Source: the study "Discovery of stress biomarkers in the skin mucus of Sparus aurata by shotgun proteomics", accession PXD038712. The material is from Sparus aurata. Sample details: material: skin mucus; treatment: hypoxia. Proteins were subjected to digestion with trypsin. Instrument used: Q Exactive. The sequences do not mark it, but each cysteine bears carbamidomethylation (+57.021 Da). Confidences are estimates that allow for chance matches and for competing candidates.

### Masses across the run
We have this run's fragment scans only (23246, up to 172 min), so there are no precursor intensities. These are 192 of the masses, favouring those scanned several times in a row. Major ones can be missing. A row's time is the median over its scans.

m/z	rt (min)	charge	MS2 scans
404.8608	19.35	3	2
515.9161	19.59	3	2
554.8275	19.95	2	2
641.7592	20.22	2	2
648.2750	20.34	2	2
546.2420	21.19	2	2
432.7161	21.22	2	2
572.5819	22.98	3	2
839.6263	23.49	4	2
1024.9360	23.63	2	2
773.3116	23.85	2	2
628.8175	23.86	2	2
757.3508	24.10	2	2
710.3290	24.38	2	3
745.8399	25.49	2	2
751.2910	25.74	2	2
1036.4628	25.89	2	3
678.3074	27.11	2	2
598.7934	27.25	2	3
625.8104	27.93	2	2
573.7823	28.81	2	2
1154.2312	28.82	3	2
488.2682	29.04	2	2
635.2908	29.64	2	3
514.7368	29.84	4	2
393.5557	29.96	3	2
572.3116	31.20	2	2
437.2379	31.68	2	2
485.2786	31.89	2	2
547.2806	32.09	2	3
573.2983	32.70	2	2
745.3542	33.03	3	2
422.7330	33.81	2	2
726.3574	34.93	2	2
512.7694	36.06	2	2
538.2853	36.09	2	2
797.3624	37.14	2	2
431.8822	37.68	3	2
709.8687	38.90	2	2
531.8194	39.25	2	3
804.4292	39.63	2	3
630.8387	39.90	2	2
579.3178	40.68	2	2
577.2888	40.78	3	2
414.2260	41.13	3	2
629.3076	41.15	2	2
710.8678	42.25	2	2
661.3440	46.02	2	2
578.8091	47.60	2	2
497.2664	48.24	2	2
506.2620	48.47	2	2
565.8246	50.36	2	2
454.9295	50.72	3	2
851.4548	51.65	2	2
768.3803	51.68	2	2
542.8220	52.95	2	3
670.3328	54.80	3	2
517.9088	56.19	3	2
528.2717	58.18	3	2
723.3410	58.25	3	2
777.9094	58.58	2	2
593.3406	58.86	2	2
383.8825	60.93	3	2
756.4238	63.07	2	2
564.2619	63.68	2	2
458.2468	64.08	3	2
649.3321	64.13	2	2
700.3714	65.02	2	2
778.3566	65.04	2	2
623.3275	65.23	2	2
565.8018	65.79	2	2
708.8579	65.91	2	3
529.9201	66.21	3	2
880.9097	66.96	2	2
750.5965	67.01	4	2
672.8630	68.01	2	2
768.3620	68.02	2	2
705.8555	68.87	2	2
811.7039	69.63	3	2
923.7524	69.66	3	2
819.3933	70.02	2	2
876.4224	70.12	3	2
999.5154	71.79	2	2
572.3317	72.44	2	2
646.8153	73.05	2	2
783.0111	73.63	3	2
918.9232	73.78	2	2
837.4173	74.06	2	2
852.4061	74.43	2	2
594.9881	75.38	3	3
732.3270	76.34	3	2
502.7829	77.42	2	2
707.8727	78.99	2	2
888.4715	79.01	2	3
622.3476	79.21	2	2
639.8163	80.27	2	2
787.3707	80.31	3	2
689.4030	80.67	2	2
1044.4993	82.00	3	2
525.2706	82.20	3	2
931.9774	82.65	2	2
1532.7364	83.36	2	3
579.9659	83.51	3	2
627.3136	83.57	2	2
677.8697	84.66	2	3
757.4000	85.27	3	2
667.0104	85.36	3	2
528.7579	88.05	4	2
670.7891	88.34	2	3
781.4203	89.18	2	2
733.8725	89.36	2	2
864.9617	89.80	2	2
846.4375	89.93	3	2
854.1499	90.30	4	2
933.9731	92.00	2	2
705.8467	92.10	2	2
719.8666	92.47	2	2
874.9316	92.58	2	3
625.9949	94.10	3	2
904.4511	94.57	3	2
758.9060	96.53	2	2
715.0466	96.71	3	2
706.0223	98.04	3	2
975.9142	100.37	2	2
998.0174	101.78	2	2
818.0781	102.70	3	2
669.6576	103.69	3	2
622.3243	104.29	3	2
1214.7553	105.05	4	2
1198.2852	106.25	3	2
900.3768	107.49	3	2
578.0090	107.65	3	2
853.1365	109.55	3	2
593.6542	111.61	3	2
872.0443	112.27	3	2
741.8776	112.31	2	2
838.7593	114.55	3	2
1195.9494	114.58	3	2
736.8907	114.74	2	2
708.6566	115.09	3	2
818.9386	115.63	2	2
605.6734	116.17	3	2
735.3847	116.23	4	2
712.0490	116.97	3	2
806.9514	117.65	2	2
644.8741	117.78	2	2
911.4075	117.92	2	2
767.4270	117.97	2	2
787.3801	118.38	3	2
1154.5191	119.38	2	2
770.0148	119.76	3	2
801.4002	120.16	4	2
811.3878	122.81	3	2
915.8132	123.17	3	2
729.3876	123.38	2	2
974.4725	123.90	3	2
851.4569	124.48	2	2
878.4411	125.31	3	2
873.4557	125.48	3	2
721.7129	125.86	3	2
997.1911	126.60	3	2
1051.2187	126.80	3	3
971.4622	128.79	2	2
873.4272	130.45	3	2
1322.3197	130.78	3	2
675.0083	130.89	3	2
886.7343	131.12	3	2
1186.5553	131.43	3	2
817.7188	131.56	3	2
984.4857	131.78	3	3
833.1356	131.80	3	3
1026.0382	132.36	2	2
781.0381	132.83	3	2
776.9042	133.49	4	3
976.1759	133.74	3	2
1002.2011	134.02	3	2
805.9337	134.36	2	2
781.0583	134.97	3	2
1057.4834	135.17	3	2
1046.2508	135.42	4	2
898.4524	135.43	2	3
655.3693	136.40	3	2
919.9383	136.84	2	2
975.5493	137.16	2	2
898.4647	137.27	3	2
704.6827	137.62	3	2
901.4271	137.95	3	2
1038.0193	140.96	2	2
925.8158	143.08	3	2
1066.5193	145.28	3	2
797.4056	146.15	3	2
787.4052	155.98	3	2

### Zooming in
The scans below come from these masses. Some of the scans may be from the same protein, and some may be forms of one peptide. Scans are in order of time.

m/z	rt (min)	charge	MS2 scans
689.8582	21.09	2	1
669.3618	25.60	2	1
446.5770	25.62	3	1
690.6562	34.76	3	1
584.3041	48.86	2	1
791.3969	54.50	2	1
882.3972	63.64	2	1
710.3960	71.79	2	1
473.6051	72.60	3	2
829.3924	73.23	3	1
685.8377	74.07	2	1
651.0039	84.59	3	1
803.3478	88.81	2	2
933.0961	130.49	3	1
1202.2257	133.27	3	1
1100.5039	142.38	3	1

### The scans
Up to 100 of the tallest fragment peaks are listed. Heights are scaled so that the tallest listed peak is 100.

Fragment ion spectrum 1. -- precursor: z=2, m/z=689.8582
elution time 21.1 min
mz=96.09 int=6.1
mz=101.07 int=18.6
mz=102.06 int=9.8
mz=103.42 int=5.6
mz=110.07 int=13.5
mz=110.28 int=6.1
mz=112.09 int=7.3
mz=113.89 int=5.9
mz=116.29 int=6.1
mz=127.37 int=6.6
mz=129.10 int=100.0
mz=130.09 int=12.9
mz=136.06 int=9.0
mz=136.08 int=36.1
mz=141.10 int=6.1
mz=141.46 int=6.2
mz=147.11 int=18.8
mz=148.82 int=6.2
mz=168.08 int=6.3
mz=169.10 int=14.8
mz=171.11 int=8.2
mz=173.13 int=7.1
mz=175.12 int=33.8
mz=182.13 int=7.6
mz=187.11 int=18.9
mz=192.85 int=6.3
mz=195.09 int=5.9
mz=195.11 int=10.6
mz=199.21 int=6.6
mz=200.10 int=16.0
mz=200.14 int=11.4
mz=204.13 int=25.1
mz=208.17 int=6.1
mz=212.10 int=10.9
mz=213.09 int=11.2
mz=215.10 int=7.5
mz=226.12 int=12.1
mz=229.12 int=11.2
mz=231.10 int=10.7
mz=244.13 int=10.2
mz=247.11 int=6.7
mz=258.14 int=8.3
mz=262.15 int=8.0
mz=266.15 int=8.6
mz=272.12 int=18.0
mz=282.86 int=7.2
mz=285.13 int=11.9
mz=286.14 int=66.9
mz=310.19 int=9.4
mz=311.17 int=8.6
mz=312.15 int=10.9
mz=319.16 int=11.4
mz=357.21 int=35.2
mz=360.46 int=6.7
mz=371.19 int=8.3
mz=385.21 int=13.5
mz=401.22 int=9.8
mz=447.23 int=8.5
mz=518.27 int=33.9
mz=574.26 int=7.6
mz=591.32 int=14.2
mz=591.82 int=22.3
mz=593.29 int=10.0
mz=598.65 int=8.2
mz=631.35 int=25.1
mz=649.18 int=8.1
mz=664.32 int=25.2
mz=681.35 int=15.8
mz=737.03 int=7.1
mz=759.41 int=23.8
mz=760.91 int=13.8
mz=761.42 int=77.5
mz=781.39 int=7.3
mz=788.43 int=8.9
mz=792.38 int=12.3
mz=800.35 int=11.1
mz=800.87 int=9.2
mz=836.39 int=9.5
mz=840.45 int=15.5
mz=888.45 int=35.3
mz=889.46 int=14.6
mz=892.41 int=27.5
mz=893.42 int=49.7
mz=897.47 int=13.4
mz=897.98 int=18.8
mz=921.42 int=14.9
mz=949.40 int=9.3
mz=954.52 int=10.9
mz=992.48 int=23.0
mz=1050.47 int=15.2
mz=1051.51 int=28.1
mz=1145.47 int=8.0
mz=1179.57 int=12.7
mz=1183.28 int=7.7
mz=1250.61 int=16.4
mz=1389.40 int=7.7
Match: KAQYEQIAANSR
Match probability: 0.99
Runners-up: nothing close
From: Keratin 5 (LOC115584555, A0A671UA90) (or a close relative)
Peak assignments:
ion	m/z
y1	175.12
y2	262.15
y4	447.23
y5	518.27
y6	631.35
y7	759.41
y8	888.45
y9	1051.51
y10	1179.57
y11	1250.61
b2	200.14
b2-H2O	182.13
b3-H2O	310.19
b3-NH3	311.17
parent-NH3 2+	681.35
int(EQI)	371.19
immonium Q	101.07
immonium E	102.06
immonium R-NH3	112.09
immonium Y	136.08

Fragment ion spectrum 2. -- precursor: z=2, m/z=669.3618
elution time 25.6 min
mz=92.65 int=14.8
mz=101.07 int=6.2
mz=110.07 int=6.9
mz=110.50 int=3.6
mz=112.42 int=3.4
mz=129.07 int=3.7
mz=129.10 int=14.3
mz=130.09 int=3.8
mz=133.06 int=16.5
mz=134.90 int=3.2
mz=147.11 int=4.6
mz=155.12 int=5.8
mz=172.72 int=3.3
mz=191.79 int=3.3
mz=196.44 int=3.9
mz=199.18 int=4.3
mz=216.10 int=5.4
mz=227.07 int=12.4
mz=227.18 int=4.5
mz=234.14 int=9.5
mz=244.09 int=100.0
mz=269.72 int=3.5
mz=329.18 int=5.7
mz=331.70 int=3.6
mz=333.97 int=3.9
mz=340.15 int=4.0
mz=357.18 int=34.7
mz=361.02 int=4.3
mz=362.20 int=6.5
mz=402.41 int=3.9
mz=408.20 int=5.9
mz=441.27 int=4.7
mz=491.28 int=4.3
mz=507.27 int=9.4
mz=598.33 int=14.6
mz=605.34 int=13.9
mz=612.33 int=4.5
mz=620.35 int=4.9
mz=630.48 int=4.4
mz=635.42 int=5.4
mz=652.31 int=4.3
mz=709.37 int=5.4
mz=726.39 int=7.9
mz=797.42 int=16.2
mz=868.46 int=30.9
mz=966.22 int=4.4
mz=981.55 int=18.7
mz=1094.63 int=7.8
Match: DQLLAAQHVQSK
Match probability: 0.99
Runners-up: nothing close
From: Spectrin alpha chain, non-erythrocytic 1 (SPTAN1, A0A671Y1M2)
Peak assignments:
ion	m/z
y1	147.11
y2	234.14
y3	362.20
y5	598.33
y6	726.39
y7	797.42
y8	868.46
y9	981.55
y9 2+	491.28
y10	1094.63
b2	244.09
b3	357.18
b6	612.33
y1-H2O	129.10
y1-NH3	130.09
y6-NH3	709.37
b2-NH3	227.07
b3-NH3	340.15
a2	216.10
a3	329.18
int(LL-CO)	199.18
int(LL)	227.18
int(AAQH)	408.20
immonium Q	101.07
immonium H	110.07

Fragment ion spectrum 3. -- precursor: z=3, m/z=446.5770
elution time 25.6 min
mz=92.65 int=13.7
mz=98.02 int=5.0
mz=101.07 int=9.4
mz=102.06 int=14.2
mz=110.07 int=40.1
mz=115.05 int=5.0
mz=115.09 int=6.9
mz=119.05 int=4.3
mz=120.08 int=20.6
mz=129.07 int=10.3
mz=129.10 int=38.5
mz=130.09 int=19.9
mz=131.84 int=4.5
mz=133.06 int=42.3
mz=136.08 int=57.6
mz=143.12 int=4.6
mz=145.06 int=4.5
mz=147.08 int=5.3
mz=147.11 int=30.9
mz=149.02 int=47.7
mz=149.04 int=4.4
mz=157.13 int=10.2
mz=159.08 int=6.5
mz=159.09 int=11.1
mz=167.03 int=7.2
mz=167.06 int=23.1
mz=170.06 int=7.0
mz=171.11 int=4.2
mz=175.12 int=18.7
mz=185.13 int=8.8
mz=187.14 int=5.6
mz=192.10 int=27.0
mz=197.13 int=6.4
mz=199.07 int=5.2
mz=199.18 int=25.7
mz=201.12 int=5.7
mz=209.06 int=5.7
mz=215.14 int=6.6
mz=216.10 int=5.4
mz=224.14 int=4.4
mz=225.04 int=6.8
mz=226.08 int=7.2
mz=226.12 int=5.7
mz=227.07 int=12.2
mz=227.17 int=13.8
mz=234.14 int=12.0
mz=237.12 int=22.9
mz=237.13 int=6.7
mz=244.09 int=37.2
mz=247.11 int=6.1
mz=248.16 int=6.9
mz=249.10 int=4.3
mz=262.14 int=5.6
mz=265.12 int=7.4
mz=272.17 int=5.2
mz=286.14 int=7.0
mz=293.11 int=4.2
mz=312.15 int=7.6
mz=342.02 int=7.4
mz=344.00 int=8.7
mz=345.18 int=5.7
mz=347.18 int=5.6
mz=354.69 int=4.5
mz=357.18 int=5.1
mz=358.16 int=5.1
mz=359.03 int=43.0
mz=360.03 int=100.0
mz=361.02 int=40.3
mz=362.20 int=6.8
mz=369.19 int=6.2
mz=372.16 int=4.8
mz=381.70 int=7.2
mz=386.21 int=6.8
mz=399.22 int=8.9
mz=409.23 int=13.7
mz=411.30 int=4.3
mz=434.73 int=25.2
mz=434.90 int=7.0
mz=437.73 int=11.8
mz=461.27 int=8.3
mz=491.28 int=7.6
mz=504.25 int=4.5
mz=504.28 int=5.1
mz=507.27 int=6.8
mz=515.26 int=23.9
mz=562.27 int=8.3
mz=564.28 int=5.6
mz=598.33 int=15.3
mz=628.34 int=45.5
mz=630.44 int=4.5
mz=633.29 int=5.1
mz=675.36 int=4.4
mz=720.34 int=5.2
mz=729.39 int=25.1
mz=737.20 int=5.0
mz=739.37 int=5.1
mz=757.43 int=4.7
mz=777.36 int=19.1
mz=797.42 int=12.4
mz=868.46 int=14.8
The same neutral mass as scan 2, in a different charge state and at about the same time. The peaks in common include scan 2's b3, y1, y2, y3, y5, y7, y8 and y9 2+.
Match: DQLLAAQHVQSK
Match probability: 0.99
Runners-up: nothing close
From: Spectrin alpha chain, non-erythrocytic 1 (SPTAN1, A0A671Y1M2)
Peak assignments:
ion	m/z
y1	147.11
y2	234.14
y3	362.20
y4	461.27
y5	598.33
y7	797.42
y7 2+	399.22
y8	868.46
y8 2+	434.73
y9 2+	491.28
b2	244.09
b3	357.18
y1-H2O	129.10
y1-NH3	130.09
y3-NH3	345.18
y6-H2O 2+	354.69
b2-H2O	226.08
b2-NH3	227.07
a2	216.10
immonium Q	101.07
immonium H	110.07

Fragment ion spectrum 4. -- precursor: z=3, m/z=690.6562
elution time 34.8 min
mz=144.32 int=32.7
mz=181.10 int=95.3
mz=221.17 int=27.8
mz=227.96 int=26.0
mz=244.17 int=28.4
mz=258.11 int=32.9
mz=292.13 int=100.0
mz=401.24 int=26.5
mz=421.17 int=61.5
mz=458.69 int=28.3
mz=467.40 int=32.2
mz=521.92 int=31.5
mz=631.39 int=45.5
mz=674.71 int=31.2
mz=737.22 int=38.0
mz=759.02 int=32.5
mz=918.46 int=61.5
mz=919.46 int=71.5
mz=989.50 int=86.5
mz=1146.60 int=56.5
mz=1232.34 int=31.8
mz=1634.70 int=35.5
Match: YQEMQSSAGVAGDDLRNTK
Match probability: 0.90
Runners-up: nothing close
From: Keratin 5 (LOC115584555, A0A671UA90) (or a close relative)
Peak assignments:
ion	m/z
y5	631.39
y8	918.46
y9	989.50
b2	292.13
b3	421.17
y8 M+1	919.46

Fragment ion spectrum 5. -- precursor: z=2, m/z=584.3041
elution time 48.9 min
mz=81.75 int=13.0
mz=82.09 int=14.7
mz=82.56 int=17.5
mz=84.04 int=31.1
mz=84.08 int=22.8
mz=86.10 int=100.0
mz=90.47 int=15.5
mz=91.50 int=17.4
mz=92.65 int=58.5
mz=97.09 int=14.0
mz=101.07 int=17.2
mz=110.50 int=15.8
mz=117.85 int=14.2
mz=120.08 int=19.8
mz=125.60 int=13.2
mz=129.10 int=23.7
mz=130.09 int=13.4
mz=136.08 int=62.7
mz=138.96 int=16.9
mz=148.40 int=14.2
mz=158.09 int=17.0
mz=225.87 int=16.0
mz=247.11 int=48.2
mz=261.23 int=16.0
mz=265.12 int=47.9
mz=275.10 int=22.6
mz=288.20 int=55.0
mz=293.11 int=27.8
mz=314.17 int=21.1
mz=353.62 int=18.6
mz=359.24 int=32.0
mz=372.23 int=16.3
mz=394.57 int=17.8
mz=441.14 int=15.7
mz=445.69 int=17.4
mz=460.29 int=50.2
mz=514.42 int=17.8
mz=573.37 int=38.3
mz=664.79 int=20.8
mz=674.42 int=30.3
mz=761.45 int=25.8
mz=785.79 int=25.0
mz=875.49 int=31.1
Match: EYNSTITALR
Match probability: 0.99
Runners-up: nothing close
From: Desmoplakin b (LOC115591463, A0A671W820)
Peak assignments:
ion	m/z
y2	288.20
y3	359.24
y4	460.29
y5	573.37
y6	674.42
y7	761.45
y8	875.49
b2	293.11
y1-NH3	158.09
y7-H2O 2+	372.23
b2-H2O	275.10
a2	265.12
immonium E-H2O	84.04
immonium L/I	86.10
immonium Y	136.08

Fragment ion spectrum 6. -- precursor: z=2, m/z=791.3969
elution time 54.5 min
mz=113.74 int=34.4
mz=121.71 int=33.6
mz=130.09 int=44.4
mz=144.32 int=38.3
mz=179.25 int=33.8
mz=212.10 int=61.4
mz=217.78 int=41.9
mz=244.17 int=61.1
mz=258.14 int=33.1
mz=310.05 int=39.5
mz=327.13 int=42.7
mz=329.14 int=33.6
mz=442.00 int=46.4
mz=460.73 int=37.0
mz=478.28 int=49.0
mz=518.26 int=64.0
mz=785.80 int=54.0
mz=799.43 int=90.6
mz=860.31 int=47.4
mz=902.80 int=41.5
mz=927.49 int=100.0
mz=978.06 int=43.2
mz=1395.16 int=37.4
Match: no confident match

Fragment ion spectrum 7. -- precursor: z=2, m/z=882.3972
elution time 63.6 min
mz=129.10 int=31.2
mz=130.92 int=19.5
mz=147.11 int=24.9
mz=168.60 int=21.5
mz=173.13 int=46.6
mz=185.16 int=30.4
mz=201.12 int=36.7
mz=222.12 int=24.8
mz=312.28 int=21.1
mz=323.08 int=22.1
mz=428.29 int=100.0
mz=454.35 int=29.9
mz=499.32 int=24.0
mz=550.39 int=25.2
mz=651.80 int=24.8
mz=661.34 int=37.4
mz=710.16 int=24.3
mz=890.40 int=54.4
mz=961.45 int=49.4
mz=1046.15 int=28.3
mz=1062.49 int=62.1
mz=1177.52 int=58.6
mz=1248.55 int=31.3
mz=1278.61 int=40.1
Match: SIADEADTAGGDFAGPNR
Match probability: 0.90
Runners-up: nothing close
From: WASH complex subunit 2-like (washc2c, A0A671YUX0)
Peak assignments:
ion	m/z
y6	661.34
y9	890.40
y10	961.45
y11	1062.49
y12	1177.52
y13	1248.55
b2	201.12
a2	173.13

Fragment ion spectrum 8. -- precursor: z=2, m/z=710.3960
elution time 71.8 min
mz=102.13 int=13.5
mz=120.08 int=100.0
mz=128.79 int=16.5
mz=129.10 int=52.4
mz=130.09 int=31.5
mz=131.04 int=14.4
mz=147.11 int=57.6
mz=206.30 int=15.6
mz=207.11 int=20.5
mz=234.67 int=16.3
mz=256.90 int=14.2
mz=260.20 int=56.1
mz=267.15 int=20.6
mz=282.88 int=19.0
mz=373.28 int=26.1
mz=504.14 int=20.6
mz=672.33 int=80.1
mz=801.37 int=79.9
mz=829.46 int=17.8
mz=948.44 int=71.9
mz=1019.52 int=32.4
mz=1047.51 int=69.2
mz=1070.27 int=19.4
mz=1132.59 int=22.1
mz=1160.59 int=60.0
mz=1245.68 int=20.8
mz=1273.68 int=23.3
Match: RATVEN(+0.98)EFVLLK
Match probability: 0.98
Runners-up: nothing close
From: Keratin 5 (LOC115584555, A0A671UA90) (or a close relative)
Peak assignments:
ion	m/z
y1	147.11
y2	260.20
y3	373.28
b6	672.33
b7	801.37
b8	948.44
b9	1047.51
b10	1160.59
b11	1273.68
y1-H2O	129.10
y1-NH3	130.09
y11-H2O	1245.68
a9	1019.52
a10	1132.59
immonium F	120.08

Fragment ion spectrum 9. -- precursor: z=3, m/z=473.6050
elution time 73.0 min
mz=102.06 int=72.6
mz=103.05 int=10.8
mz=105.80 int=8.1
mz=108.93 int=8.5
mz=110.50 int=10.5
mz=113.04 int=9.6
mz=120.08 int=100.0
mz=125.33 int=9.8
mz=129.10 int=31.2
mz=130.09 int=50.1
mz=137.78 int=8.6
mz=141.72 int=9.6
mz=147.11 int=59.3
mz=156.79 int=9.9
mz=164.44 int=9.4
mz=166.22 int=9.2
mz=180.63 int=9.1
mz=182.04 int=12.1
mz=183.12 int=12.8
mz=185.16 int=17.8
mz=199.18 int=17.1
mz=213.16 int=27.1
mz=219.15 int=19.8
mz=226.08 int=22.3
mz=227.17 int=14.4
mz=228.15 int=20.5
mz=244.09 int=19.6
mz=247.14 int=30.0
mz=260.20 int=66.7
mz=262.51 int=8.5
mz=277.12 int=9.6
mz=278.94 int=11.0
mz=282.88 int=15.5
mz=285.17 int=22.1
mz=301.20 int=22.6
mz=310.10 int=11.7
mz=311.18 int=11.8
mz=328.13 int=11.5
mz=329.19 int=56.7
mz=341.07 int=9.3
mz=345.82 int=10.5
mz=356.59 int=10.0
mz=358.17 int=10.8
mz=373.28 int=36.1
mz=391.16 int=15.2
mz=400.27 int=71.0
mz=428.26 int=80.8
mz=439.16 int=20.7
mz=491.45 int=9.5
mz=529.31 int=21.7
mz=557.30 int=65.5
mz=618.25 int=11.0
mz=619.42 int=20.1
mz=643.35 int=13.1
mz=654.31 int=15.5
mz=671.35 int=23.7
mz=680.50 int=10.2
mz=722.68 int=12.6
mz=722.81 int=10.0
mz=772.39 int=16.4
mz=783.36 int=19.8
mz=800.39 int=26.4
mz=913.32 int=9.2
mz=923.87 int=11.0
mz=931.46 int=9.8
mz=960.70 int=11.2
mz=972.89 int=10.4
Against scan 8, this peptide measures about 0.98 Da lighter. Shared peaks include that scan's y1, y2 and y3. Shifted by that mass: scan 8's b6 to 671.35, b7 to 800.39.
Match: RATVENEFVLLK
Match probability: 0.99
Runners-up: nothing close
From: Keratin 5 (LOC115584555, A0A671UA90) (or a close relative)
Peak assignments:
ion	m/z
y1	147.11
y2	260.20
y3	373.28
y5	619.42
b2	228.15
b3	329.19
b4	428.26
b5	557.30
b6	671.35
b7	800.39
y1-H2O	129.10
y1-NH3	130.09
b3-H2O	311.18
b6-NH3	654.31
b7-NH3	783.36
a3	301.20
a4	400.27
a5	529.31
a6	643.35
a7	772.39
int(VL-CO)	185.16
int(LL-CO)	199.18
int(VL)	213.16
int(FV-CO)	219.15
int(EN-H2O)	226.08
int(LL)	227.17
int(EN)	244.09
int(FV)	247.14
int(EF)	277.12
int(NEF)	391.16
immonium E	102.06
immonium F	120.08

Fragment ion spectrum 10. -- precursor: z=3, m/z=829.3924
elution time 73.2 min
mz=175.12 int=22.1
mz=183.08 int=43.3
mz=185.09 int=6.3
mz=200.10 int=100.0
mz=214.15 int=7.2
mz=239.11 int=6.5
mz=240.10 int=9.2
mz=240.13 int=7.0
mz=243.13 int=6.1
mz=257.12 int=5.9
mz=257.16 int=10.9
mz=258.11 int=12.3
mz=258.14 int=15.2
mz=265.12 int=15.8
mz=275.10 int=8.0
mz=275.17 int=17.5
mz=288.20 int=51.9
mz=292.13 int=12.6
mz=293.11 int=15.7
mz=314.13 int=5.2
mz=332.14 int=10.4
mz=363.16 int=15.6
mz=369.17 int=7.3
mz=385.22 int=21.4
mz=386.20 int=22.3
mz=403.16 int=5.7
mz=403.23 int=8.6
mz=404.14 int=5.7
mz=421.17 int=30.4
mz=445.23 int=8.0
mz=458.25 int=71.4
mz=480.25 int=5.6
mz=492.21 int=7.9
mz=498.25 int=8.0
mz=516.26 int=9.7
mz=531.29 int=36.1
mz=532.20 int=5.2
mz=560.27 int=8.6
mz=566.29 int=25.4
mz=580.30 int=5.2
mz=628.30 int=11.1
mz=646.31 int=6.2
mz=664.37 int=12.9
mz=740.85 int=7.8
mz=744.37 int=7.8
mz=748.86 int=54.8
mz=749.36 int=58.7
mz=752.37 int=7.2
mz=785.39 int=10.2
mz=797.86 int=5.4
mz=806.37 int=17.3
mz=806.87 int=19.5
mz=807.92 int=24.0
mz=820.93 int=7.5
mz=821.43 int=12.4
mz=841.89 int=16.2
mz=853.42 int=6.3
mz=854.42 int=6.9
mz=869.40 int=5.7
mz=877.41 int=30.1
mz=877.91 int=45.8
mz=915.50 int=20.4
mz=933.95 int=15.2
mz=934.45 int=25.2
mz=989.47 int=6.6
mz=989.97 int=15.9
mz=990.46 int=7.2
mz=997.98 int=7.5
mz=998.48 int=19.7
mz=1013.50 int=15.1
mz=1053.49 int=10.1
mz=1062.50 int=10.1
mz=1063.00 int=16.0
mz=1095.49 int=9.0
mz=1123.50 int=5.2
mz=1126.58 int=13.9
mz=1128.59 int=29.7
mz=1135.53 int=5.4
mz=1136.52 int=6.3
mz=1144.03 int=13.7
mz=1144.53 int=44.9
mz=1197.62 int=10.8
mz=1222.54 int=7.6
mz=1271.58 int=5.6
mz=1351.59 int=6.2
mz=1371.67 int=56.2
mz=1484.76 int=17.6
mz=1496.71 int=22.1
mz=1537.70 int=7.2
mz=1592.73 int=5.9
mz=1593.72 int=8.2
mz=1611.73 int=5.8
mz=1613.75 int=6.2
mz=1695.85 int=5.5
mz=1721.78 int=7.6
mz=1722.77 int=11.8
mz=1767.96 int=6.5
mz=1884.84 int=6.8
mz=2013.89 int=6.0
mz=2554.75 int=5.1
Match: AQYEQIAAN(+0.98)SRAEAETWYQQK
Match probability: 0.99
Runners-up: nothing close
From: Keratin 5 (LOC115584555, A0A671UA90) (or a close relative)
Peak assignments:
ion	m/z
y2	275.17
y3	403.23
y4	566.29
y5	752.37
y6	853.42
y8	1053.49
y12	1496.71
y12 2+	748.86
y13	1611.73
y13 2+	806.37
y14 2+	841.89
y15 2+	877.41
y16 2+	933.95
y17 2+	997.98
y18 2+	1062.50
y19 2+	1144.03
b2	200.10
b3	363.16
b4	492.21
y2-H2O	257.16
y2-NH3	258.14
y3-H2O	385.22
y3-NH3	386.20
y13-H2O	1593.72
y13-NH3 2+	797.86
y17-NH3 2+	989.47
y19-NH3 2+	1135.53
b2-NH3	183.08
int(AAN(+0.98))	258.11
int(QYE-H2O)	403.16
int(QYE)	421.17
y12 2+ M+1	749.36
y13 2+ M+1	806.87
y6 M+1	854.42
y15 2+ M+1	877.91
y16 2+ M+1	934.45
y18 2+ M+1	1063.00

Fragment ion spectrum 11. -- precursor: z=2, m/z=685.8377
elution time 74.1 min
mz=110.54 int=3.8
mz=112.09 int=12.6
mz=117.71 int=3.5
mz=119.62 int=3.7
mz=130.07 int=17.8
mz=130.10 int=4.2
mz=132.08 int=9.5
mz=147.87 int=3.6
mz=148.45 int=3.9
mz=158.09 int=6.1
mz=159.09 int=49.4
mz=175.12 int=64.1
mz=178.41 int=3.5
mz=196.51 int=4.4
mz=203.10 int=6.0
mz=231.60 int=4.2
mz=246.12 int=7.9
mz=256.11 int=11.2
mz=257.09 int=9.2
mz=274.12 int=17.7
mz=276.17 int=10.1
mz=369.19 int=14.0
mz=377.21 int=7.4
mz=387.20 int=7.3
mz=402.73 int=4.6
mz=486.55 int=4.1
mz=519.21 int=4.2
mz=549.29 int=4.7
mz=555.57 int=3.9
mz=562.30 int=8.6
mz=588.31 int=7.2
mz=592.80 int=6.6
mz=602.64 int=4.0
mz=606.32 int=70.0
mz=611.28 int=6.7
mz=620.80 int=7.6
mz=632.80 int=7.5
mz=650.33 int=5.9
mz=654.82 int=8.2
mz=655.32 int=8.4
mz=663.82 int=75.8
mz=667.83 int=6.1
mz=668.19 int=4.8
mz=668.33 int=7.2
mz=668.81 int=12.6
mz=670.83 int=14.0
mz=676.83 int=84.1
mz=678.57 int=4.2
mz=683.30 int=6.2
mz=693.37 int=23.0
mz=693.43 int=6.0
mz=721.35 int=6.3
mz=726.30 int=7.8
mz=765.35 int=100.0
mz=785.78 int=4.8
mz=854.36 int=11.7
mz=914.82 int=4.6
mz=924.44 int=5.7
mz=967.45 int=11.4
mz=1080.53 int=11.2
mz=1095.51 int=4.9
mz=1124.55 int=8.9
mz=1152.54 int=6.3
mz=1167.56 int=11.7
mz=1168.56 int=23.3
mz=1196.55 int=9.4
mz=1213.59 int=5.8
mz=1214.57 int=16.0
Match: not identified

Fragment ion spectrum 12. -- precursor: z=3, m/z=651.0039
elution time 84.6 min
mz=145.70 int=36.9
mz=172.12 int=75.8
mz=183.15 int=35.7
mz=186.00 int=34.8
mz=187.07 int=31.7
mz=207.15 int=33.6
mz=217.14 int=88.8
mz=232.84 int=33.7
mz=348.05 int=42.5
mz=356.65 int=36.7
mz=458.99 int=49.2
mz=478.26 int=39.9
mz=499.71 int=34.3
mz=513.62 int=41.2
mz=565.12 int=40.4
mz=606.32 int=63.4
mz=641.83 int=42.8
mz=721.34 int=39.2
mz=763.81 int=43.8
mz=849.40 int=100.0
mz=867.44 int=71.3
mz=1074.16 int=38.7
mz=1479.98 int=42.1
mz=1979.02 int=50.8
Match: MLETKWSLLQDQTTTR
Match probability: 0.90
Runners-up: nothing close
From: Keratin 5 (LOC115584555, A0A671UA90) (or a close relative)
Peak assignments:
ion	m/z
y4	478.26
y5	606.32
y6	721.34
y7	849.40
a2	217.14

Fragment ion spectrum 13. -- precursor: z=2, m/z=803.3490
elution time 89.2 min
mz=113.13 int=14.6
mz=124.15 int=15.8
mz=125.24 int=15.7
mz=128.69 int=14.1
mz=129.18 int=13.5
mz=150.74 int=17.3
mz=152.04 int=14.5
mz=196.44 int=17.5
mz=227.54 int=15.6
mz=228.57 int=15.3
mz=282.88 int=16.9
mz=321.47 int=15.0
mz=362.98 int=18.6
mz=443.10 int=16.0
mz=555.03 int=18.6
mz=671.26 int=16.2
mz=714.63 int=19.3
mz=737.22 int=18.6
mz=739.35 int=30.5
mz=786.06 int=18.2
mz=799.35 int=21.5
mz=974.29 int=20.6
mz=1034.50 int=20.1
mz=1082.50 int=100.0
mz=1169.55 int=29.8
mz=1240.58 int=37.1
Match: MSM(+15.99)ASPSVGSMFMAR
Match probability: 0.55
Runners-up: M(+15.99)SMASPSVGSMFMAR, probability 0.30
From: Keratin 5 (LOC115584555, A0A671UA90) (or a close relative)
Peak assignments (first sequence):
ion	m/z
y7	799.35
y10	1082.50
y11	1169.55
y12	1240.58

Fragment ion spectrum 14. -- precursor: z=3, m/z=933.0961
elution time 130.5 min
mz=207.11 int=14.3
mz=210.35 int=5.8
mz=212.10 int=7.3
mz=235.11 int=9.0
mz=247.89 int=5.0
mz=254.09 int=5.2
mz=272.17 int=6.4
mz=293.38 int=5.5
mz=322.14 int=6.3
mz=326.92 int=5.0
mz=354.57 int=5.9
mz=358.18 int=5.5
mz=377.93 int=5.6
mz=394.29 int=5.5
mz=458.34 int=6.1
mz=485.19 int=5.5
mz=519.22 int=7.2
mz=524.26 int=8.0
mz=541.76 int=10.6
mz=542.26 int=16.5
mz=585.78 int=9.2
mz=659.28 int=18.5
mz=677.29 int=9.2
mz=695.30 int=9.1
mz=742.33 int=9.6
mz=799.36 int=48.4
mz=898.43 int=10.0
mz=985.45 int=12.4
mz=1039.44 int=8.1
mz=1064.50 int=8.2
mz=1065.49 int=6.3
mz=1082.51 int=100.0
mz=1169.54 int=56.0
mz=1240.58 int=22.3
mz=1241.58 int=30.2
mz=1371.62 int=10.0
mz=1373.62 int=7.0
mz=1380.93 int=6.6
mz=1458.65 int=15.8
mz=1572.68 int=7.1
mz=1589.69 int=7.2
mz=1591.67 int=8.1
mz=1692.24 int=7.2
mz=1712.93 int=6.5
Match: SFSSQSAIVGSRMSMASPSVGSMFMAR with an M+1 precursor
Match probability: 0.90
Runners-up: nothing close
From: Keratin 5 (LOC115584555, A0A671UA90) (or a close relative)
Peak assignments:
ion	m/z
y4	524.26
y6	742.33
y7	799.36
y8	898.43
y9	985.45
y10	1082.51
y10 2+	541.76
y11	1169.54
y12	1240.58
y13	1371.62
y14	1458.65
y15	1589.69
b2	235.11
b3	322.14
b7	695.30
y10-H2O	1064.50
y10-NH3	1065.49
y15-NH3	1572.68
b5-H2O	519.22
b7-H2O	677.29
a2	207.11
y10 2+ M+1	542.26
y12 M+1	1241.58

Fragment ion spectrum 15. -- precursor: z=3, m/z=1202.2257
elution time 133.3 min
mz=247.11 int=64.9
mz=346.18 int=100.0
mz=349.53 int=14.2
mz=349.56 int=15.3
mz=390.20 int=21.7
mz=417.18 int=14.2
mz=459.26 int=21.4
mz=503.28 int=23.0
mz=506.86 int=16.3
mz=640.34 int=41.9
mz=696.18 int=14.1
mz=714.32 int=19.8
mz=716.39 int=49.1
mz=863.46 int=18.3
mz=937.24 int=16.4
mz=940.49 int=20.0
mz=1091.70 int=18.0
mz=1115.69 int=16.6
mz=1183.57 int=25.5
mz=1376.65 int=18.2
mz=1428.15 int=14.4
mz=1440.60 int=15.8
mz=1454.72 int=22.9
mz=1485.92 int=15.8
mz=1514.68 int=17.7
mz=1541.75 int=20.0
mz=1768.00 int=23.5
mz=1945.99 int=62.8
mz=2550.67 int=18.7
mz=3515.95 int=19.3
Match: TVSSGFGGGSGFGGGSGFGGGFELSSALDQSNVHLNEK
Match probability: 0.60
Runners-up: nothing close
From: Keratin 15 (krt94, A0A671TYG4) (or a close relative), if the peptide is right
Peak assignments:
ion	m/z
y3	390.20
y4	503.28
y5	640.34
y10	1183.57
y13	1454.72
y14	1541.75
y29 2+	1428.15

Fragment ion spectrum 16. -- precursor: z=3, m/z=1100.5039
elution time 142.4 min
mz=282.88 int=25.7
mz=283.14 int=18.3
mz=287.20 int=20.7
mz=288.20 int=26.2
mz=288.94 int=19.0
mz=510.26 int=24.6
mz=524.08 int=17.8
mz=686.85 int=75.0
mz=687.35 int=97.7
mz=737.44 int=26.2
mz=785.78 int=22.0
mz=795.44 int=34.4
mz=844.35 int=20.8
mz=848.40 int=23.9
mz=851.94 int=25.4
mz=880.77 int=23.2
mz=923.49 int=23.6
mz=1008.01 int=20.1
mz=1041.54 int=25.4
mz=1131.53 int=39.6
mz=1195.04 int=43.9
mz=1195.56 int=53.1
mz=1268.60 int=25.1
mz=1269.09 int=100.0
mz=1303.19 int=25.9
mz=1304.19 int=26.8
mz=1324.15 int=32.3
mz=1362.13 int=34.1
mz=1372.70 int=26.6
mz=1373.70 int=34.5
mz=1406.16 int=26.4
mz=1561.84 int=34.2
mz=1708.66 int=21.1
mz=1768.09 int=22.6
Match: ASAFNSWFENAEEDLTDPVRCNSLEEIR
Match probability: 0.60
Runners-up: nothing close
From: Spectrin alpha chain, non-erythrocytic 1 (SPTAN1, A0A671Y1M2), if the peptide is right
Peak assignments:
ion	m/z
y2	288.20
y11	1372.70
y11 2+	686.85
y20 2+	1195.04
y11 2+ M+1	687.35
y11 M+1	1373.70

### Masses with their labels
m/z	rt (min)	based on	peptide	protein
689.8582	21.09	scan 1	KAQYEQIAANSR	Keratin 5 (A0A671UA90) (or a close relative)
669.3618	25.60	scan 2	DQLLAAQHVQSK	SPTAN1
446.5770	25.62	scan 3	DQLLAAQHVQSK	SPTAN1
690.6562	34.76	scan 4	YQEMQSSAGVAGDDLRNTK	Keratin 5 (A0A671UA90) (or a close relative)
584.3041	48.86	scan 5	EYNSTITALR	Desmoplakin b (A0A671W820)
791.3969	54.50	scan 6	unlabelled	-
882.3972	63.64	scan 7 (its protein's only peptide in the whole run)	SIADEADTAGGDFAGPNR	washc2c (rests on one peptide)
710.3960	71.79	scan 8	RATVEN(+0.98)EFVLLK	Keratin 5 (A0A671UA90) (or a close relative)
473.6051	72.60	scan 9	RATVENEFVLLK	Keratin 5 (A0A671UA90) (or a close relative)
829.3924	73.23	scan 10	AQYEQIAAN(+0.98)SRAEAETWYQQK	Keratin 5 (A0A671UA90) (or a close relative)
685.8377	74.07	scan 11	unlabelled	-
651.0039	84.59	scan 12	MLETKWSLLQDQTTTR	Keratin 5 (A0A671UA90) (or a close relative)
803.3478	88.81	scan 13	MSM(+15.99)ASPSVGSMFMAR (site uncertain)	Keratin 5 (A0A671UA90) (or a close relative)
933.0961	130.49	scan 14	SFSSQSAIVGSRMSMASPSVGSMFMAR with an M+1 precursor	Keratin 5 (A0A671UA90) (or a close relative)
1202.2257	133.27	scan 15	TVSSGFGGGSGFGGGSGFGGGFELSSALDQSNVHLNEK (uncertain)	krt94 (or a close relative), if the peptide is right
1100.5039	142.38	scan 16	ASAFNSWFENAEEDLTDPVRCNSLEEIR (uncertain)	SPTAN1, if the peptide is right

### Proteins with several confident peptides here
- Scans 1, 4, 8, 9, 10, 12, 13 and 14: 7 peptides of Keratin 5 (LOC115584555, A0A671UA90). These scans cover residues 46-72, 185-200, 253-264 and 331-371 of its 561 residues.